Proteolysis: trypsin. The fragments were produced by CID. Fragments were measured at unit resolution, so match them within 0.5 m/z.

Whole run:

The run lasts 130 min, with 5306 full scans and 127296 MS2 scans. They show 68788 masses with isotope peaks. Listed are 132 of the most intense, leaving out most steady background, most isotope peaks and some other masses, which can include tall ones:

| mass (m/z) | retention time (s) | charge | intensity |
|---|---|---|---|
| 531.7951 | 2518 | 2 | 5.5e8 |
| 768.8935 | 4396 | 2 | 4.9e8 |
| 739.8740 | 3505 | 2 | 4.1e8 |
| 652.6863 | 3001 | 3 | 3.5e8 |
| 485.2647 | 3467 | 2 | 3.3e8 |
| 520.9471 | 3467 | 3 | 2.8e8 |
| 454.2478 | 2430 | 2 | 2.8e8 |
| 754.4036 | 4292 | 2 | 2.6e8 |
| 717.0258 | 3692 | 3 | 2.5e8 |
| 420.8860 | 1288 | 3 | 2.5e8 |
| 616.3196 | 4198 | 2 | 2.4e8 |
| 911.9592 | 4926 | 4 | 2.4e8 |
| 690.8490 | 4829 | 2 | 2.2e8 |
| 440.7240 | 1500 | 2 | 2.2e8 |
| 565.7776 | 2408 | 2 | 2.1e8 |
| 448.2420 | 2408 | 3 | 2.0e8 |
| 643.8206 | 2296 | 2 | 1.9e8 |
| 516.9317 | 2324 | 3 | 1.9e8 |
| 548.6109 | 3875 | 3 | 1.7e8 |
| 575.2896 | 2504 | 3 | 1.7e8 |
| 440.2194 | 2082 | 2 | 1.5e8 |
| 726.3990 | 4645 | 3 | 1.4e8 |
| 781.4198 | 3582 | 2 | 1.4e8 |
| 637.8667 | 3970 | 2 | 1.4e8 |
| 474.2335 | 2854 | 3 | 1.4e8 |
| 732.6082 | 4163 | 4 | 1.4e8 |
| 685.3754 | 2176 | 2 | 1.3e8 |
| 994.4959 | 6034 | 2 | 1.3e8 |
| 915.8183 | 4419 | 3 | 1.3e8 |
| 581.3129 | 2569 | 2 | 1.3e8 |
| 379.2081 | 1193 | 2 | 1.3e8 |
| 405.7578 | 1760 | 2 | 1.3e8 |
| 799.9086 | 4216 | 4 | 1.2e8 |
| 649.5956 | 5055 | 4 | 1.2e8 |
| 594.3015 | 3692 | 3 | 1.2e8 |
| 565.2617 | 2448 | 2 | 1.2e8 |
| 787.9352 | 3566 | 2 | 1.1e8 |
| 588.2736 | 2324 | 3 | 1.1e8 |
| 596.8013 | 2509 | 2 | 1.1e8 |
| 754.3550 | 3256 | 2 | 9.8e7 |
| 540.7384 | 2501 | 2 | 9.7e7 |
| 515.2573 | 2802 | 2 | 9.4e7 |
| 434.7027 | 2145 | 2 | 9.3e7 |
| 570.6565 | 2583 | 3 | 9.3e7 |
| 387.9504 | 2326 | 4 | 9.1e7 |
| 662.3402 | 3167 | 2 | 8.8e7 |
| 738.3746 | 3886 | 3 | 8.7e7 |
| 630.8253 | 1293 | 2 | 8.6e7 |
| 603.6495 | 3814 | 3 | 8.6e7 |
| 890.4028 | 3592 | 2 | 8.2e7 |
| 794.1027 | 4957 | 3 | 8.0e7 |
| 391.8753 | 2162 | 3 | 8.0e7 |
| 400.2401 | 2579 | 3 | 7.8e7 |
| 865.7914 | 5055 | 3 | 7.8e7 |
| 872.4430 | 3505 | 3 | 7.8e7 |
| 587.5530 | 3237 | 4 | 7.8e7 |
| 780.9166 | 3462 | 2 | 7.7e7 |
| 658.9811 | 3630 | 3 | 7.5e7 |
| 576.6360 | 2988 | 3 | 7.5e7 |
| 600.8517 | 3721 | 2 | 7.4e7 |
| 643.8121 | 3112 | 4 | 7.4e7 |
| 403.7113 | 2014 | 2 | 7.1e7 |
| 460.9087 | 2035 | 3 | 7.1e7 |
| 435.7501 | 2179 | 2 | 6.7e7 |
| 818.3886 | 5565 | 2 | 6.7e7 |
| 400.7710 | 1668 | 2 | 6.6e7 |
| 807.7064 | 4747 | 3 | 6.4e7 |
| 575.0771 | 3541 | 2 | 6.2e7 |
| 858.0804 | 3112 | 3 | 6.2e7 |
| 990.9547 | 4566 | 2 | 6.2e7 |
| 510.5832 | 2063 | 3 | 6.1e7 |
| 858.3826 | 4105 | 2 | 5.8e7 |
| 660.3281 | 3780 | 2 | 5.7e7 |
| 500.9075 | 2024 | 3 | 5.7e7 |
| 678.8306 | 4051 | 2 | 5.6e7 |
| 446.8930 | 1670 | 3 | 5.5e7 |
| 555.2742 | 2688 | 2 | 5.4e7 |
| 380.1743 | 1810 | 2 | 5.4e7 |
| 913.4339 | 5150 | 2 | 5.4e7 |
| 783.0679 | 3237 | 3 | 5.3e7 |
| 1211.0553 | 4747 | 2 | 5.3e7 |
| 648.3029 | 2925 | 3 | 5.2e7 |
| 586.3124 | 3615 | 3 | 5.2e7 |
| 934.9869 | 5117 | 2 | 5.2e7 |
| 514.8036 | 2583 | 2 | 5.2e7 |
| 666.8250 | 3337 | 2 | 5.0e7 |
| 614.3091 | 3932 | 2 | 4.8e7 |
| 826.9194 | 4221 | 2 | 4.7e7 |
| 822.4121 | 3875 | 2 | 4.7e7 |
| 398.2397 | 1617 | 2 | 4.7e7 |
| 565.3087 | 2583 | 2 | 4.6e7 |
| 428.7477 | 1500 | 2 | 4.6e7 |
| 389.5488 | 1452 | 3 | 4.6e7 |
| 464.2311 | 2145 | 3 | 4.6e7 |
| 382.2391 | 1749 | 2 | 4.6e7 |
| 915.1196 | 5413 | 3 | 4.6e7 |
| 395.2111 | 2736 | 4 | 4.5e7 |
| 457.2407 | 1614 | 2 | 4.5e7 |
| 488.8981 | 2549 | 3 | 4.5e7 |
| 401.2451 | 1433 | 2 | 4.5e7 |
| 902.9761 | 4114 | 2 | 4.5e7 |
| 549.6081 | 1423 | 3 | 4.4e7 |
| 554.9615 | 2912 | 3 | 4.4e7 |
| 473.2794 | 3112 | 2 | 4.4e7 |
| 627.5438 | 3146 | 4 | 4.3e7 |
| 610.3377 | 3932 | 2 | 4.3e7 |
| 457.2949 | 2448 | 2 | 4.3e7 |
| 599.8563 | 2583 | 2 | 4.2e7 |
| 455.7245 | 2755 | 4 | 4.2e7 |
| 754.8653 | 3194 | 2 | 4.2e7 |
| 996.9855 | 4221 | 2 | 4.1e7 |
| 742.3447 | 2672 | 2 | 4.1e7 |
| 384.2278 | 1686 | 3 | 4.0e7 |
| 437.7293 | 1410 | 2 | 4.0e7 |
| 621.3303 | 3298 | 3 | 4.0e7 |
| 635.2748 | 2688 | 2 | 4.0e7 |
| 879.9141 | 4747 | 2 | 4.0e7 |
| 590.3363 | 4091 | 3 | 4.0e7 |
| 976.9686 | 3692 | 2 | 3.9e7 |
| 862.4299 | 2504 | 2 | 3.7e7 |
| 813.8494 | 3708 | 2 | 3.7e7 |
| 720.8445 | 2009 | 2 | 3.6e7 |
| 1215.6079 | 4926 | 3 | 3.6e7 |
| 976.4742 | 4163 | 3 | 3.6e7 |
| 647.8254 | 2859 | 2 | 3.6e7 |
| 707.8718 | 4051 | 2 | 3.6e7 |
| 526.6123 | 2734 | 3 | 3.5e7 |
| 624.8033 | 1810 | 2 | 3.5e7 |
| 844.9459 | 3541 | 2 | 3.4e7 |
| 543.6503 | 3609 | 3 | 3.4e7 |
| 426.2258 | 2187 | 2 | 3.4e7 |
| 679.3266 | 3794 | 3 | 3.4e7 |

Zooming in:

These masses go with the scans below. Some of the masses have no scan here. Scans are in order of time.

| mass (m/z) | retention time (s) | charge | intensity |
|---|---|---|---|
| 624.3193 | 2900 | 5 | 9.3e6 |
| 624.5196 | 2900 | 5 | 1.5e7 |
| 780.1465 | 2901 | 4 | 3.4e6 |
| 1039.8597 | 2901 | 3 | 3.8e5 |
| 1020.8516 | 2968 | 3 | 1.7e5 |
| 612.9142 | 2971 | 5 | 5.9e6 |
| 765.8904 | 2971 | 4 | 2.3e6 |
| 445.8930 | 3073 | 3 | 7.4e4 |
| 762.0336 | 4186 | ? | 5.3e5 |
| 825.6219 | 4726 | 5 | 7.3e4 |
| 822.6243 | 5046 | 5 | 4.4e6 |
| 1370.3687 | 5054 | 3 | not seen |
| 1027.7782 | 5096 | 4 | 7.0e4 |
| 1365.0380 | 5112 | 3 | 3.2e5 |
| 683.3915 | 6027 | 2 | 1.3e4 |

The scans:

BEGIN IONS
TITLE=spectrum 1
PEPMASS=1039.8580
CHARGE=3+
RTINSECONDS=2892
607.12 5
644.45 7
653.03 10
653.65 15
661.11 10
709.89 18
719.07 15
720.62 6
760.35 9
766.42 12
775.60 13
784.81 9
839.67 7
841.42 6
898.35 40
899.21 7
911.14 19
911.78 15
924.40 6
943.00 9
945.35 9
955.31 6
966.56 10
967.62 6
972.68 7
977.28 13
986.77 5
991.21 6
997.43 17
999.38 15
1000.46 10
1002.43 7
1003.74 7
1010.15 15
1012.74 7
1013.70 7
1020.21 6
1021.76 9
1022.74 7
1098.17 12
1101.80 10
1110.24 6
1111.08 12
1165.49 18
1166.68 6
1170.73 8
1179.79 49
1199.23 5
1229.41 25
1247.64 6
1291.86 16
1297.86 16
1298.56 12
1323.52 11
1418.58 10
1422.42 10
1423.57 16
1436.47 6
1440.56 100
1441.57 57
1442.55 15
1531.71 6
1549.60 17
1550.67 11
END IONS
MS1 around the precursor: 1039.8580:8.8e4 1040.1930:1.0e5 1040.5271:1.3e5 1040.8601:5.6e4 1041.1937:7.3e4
Match: ALSDHHVYLEGTLLKPNMVTPGHAC[+57.0215]TQK (99%)
Peak labels: y13 = 1440.56; y13 iso1 = 1441.57; y21++ = 1179.79; y8 = 898.35; y11 = 1229.41; y24+++ = 911.14; b10 = 1165.49; b14 = 1549.60; y25++ or y13-NH3 = 1423.57; b24++ = 1291.86; y23++ = 1297.86; y9 = 999.38; y18++ = 977.28; b14++ = 775.60; y20++ = 1098.17; b14-H2O++ = 766.42; b14 iso1 = 1550.67; b12 = 1323.52; b13-H2O = 1418.58; b6 = 661.11; y9 iso1 = 1000.46; b7 = 760.35; y14++ = 784.81; b17++ = 945.35; y8 iso1 = 899.21; b13 = 1436.47; b14-H2O = 1531.71; b10 iso1 = 1166.68; y15++ = 841.42; y5 = 607.12

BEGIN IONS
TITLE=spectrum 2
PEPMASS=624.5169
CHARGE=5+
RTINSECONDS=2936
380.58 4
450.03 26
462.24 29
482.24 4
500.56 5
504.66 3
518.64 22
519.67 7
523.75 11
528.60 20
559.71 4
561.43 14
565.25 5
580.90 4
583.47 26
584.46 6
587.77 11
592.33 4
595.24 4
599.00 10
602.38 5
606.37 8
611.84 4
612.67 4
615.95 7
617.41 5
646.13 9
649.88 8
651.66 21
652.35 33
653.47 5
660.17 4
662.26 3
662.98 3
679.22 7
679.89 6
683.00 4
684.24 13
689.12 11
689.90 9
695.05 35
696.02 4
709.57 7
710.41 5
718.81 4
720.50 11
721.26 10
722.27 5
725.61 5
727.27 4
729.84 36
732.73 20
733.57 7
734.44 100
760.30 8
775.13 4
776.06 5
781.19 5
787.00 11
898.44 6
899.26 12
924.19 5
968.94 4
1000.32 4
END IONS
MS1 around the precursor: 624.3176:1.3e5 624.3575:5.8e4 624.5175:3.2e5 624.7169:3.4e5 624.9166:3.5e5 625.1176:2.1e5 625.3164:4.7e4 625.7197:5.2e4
Match: ALSDHHVYLEGTLLKPNMVTPGHAC[+57.0215]TQ[+0.9840]K (65%) or ALSDHHVYLEGTLLKPNMVTPGHAC[+57.0215]TQK picked at isotope +1 (20%)
The extra dalton could be deamidation or an isotope peak.
Peak labels, assuming the first: y19+++ = 695.05; y18+++ = 652.35; b8++ = 462.24; y8++ = 450.03; b10++ = 583.47; b9++ = 518.64; y20+++ = 732.73; y8 = 899.26; y21+++ = 787.00; b7 = 760.30; y16++ = 898.44; y9 = 1000.32

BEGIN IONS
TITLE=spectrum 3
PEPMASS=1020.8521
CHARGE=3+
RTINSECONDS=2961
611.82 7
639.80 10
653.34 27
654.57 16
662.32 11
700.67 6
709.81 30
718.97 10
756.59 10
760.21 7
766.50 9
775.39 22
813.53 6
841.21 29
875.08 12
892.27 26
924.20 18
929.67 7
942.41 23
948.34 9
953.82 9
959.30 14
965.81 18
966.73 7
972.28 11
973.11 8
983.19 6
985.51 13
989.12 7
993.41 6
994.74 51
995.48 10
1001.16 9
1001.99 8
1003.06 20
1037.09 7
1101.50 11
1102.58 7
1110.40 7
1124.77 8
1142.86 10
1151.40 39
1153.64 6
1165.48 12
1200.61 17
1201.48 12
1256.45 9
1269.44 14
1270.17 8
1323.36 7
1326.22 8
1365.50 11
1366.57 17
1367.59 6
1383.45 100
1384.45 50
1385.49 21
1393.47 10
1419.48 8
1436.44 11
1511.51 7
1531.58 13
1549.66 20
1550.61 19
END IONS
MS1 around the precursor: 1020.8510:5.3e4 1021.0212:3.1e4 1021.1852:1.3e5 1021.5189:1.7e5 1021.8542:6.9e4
Against scan 1, the neutral mass is about 57.02 Da lighter. Recurring here: scan 1's b7, b10, b12, b13, b14 and b14++. Shifted by that mass, divided by the ion's charge: scan 1's y8 to 841.21, y9 to 942.41, y13 to 1383.45, y14++ to 756.59, y18++ to 948.34.
Match: ALSDHHVYLEGTLLKPNMVTPGHACTQK (90%)
Peak labels: y13 = 1383.45; y13 iso1 = 1384.45; y21++ = 1151.40; y8 = 841.21; y24+++ = 892.27; y9 = 942.41; b14++ = 775.39; b14 = 1549.66; b14 iso1 = 1550.61; y22++ = 1200.61; y13-NH3 = 1366.57; y12-NH3 or y23++ = 1269.44; b10 = 1165.48; b12++ = 662.32; b27+++ = 972.28; b20-H2O++ = 1101.50; b13 = 1436.44; y13-H2O = 1365.50; y14++ = 756.59; b13++ = 718.97; b26++ = 1393.47; b23++ = 1256.45; b14-H2O++ = 766.50; y18++ = 948.34; b20++ = 1110.40; b12 = 1323.36; b11++ = 611.82; y14 = 1511.51; b7 = 760.21; y13-NH3 iso1 = 1367.59

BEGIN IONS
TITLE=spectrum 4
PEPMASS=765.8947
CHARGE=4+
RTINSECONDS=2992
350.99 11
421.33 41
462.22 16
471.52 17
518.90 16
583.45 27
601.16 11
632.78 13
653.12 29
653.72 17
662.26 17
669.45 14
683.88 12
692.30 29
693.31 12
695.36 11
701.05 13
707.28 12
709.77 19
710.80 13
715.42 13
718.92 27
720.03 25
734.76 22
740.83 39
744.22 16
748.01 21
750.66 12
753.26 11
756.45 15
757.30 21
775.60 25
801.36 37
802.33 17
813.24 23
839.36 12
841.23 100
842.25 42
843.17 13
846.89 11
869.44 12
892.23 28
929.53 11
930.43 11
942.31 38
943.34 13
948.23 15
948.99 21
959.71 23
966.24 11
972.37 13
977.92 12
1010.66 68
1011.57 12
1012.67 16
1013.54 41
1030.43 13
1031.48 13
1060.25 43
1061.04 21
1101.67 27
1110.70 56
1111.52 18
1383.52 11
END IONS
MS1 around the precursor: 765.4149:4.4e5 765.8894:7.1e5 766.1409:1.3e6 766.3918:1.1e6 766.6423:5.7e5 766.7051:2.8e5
The same neutral mass as scan 3, in a different charge state. The peaks in common include scan 3's b13++, b14++, b20++, b27+++, y8, y9, y13 and y14++.
Match: ALSDHHVYLEGTLLKPNMVTPGHACTQK (90%)
Peak labels: y8 = 841.23; b18++ = 1010.66; b20++ = 1110.70; b19++ = 1060.25; y8 iso1 = 842.25; y8++ = 421.33; b20+++ = 740.83; y9 = 942.31; y13++ = 692.30; b10++ = 583.45; b20-H2O++ = 1101.67; b13++ = 718.92; b14++ = 775.60; y15++ = 813.24; y26+++ = 959.71; y18++ = 948.99; b12++ = 662.26; b9++ = 518.90; b8++ or y4-NH3 = 462.22; y7 = 744.22; y14++ = 756.45; y9 iso1 = 943.34; b27+++ = 972.37; y16++ = 869.44; b15++ = 839.36; y13 = 1383.52

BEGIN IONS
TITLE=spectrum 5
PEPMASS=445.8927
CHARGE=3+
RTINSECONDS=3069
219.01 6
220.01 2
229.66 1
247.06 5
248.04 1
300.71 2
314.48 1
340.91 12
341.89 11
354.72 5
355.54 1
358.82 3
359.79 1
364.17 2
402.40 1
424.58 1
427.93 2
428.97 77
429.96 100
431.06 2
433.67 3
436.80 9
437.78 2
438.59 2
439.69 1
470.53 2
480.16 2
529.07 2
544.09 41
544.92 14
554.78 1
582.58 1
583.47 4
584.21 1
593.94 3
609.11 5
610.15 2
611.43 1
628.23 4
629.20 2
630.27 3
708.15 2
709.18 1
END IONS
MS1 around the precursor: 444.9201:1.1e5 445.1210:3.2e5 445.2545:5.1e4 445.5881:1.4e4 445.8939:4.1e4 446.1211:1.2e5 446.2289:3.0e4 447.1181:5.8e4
Match: DGDKLVVECVMK (50%)
Peak labels: b8++ = 428.97; y6++ = 354.72; y5 = 609.11; b6 = 628.23; y6 = 708.15; y5 iso1 = 610.15; b6 iso1 = 629.20; y6 iso1 = 709.18

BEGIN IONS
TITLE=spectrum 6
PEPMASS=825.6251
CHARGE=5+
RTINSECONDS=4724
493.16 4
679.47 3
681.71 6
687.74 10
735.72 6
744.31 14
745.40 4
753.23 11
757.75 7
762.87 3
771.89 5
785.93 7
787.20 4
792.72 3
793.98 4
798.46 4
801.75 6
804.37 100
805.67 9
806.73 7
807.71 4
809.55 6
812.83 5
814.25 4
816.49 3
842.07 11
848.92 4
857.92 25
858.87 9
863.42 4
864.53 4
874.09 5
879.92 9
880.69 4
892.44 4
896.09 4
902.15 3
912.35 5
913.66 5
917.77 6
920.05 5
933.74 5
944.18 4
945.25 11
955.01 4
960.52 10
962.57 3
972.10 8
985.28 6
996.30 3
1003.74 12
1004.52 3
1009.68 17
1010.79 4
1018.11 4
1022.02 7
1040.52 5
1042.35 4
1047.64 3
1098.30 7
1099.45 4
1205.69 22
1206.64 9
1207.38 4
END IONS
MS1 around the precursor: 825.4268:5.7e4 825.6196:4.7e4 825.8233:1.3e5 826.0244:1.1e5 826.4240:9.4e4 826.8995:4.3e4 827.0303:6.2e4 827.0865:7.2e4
Match: HLEGM[+15.9949]SDQAIM[+15.9949]ELNLPTGIPIVYELDQNLKPTKPMR (85%)
Peak labels: y21+++ = 804.37; b15++ = 857.92; y21++ = 1205.69; y26+++ = 1009.68; b13++ = 744.31; y26-H2O+++ or y26-NH3+++ = 1003.74; y22+++ = 842.07; y25+++ = 960.52; b12++ = 687.74; y23+++ = 879.92; b10 = 1098.30; b10 iso1 = 1099.45

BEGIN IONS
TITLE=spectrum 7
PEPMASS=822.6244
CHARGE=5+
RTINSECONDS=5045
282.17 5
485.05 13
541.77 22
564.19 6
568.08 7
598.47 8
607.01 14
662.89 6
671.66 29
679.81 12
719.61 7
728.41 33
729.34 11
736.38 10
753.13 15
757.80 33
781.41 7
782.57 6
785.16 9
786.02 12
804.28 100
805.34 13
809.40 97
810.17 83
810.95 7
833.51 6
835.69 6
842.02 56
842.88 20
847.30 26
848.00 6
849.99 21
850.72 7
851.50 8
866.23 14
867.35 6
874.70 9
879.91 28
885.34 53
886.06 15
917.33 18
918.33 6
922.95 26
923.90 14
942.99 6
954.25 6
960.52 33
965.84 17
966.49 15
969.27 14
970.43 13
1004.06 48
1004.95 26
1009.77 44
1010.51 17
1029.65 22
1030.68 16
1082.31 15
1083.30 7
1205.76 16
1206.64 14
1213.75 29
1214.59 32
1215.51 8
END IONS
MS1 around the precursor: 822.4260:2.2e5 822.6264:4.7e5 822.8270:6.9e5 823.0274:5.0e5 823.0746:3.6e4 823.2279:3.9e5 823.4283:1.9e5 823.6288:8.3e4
Match: HLEGMSDQAIMELNLPTGIPIVYELDQNLKPTKPM[+15.9949]R picked at isotope +1 (45%)
Peak labels: y21+++ = 809.40; b15++ = 842.02; y23+++ = 885.34; y26+++ = 1009.77; b13++ or y6-NH3 = 728.41; y21++ = 1213.75; y24+++ = 922.95; y22+++ = 847.30; b10++ = 541.77; y17++ = 1029.65; b10 = 1082.31; b9 or b18++ = 969.27; b10 iso1 = 1083.30; b5 = 568.08

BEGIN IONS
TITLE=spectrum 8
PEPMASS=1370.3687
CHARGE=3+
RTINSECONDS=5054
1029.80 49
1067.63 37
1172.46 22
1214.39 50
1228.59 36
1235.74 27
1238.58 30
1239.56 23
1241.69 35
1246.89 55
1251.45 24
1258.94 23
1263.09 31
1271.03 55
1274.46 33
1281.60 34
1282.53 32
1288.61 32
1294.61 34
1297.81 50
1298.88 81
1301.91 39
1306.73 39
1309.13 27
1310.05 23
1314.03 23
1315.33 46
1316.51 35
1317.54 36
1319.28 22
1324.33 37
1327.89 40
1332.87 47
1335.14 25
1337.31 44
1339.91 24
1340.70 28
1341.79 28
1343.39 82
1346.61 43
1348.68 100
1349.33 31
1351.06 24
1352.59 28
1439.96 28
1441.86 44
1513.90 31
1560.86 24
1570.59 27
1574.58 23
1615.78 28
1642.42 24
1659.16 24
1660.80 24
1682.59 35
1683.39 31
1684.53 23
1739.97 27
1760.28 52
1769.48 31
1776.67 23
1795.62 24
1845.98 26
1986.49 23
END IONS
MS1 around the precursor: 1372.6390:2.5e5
Match: HLEGMSDQAIMELNLPTGIPIVYELDQN[+0.9840]LKPTKPM[+15.9949]R (15%) or HLEGMSDQAIMELNLPTGIPIVYELDQNLKPTKPM[+15.9949]R picked at isotope +1 (10%) or HLEGMSDQAIMELNLPTGIPIVYELDQ[+0.9840]NLKPTKPM[+15.9949]R (10%)
Peak labels, assuming the first: y22++ = 1271.03; y21++ = 1214.39; y23++ = 1327.89; b15 or b30++ = 1682.59; b33++ = 1845.98; y35++ = 1986.49

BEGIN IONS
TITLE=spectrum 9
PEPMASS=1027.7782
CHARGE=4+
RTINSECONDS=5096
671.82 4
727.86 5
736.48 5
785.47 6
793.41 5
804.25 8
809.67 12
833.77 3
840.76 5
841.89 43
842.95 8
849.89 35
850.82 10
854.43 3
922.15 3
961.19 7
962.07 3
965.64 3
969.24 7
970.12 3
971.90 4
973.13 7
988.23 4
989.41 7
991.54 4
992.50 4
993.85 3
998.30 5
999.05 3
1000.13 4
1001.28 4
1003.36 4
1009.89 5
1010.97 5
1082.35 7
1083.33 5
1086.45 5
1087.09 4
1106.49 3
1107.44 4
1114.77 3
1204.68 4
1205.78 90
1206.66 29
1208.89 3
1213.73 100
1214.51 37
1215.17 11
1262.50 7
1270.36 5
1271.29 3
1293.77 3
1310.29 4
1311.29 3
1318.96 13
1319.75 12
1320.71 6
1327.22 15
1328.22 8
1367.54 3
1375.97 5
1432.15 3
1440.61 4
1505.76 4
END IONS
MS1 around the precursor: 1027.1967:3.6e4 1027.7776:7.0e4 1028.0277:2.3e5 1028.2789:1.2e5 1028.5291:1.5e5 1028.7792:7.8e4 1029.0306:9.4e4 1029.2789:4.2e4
Against scan 6, this peptide measures about 16.01 Da lighter. The peaks in common include scan 6's y21++ and y22+++. Shifted by that mass, divided by the ion's charge: that scan's b15++ to 849.89.
Match: HLEGM[+15.9949]SDQAIMELNLPTGIPIVYELDQNLKPTKPMR (50%) or HLEGMSDQAIM[+15.9949]ELNLPTGIPIVYELDQNLKPTKPMR (35%)
Too few site-determining ions to place the modification firmly.
Peak labels, assuming the first: y21++ = 1205.78; y22+++ = 841.89; b15++ = 849.89; y23++ or y35-NH3+++ = 1318.96; y24++ = 1375.97; y26++ = 1505.76

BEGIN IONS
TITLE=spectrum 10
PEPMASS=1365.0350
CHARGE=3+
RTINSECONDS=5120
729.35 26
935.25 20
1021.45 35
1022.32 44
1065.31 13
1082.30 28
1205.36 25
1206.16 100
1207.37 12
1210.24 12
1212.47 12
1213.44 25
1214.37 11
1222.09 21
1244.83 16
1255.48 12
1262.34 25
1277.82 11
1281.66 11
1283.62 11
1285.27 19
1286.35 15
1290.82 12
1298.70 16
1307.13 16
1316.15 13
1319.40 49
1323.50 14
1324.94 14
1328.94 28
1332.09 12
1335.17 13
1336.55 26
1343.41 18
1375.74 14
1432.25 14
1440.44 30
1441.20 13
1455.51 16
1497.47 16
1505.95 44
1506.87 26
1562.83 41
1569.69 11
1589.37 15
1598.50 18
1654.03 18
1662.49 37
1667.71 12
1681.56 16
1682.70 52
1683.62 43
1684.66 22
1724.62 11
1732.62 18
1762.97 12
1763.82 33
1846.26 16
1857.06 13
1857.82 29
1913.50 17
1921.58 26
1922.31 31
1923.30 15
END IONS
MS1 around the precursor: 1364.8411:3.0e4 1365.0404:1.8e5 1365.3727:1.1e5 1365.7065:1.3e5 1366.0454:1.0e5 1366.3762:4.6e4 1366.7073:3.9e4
Match: HLEGMSDQAIMELNLPTGIPIVYELDQNLKPTKPMR picked at isotope +1 (45%) or HLEGMSDQAIMELN[+0.9840]LPTGIPIVYELDQNLKPTKPMR (15%) or HLEGMSDQ[+0.9840]AIMELNLPTGIPIVYELDQNLKPTKPMR (10%)
Peak labels, assuming the first: b15 = 1682.70; y23++ = 1319.40; y26++ = 1505.95; b15 iso1 = 1683.62; y27++ = 1562.83; y17++ = 1021.45; y25++ or b26++ = 1440.44; b10 = 1082.30; y34++ = 1921.58; y6 = 729.35; b11 = 1213.44; y22++ or b23++ = 1262.34; b13 = 1455.51; y24++ = 1375.74; y33++ = 1857.06; y10 = 1212.47; y31++ = 1762.97; y13 or b14 = 1569.69; b11 iso1 = 1214.37

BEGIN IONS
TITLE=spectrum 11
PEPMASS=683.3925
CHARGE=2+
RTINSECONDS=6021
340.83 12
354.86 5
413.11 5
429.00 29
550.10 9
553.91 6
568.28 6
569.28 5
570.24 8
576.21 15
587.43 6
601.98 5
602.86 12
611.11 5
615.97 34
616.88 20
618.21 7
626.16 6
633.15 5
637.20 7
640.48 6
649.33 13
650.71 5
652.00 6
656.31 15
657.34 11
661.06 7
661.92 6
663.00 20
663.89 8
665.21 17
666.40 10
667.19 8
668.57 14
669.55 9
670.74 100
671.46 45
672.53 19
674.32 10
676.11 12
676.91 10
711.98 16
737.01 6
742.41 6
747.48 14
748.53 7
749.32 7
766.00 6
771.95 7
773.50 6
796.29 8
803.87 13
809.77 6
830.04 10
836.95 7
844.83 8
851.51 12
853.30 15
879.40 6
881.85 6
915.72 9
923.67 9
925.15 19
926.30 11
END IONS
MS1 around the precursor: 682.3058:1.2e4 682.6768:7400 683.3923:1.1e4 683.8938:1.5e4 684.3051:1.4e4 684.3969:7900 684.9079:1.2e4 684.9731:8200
Match: LTLLEFVDFLR (90%)
Peak labels: y5 = 649.33; parent-H2O++ = 674.32; y4 = 550.10; b5 = 570.24; y6 = 796.29

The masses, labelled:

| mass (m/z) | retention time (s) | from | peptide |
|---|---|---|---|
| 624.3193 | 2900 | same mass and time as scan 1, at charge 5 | ALSDHHVYLEGTLLKPNMVTPGHAC[+57.0215]TQK |
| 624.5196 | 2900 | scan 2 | ALSDHHVYLEGTLLKPNMVTPGHAC[+57.0215]TQ[+0.9840]K (uncertain) |
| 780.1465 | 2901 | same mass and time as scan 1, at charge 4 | ALSDHHVYLEGTLLKPNMVTPGHAC[+57.0215]TQK |
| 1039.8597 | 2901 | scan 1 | ALSDHHVYLEGTLLKPNMVTPGHAC[+57.0215]TQK |
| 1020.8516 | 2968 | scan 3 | ALSDHHVYLEGTLLKPNMVTPGHACTQK |
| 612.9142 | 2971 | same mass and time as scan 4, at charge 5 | ALSDHHVYLEGTLLKPNMVTPGHACTQK |
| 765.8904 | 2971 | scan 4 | ALSDHHVYLEGTLLKPNMVTPGHACTQK |
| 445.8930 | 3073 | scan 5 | DGDKLVVECVMK (uncertain) |
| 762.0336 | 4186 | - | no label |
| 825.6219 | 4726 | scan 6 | HLEGM[+15.9949]SDQAIM[+15.9949]ELNLPTGIPIVYELDQNLKPTKPMR |
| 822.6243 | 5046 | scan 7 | HLEGMSDQAIMELNLPTGIPIVYELDQNLKPTKPM[+15.9949]R picked at isotope +1 (only a guess) |
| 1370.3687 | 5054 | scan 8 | HLEGMSDQAIMELNLPTGIPIVYELDQN[+0.9840]LKPTKPM[+15.9949]R (only a guess) |
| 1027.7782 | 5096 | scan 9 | HLEGM[+15.9949]SDQAIMELNLPTGIPIVYELDQNLKPTKPMR (site uncertain) |
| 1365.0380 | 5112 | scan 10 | HLEGMSDQAIMELNLPTGIPIVYELDQNLKPTKPMR picked at isotope +1 (only a guess) |
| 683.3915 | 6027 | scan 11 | LTLLEFVDFLR |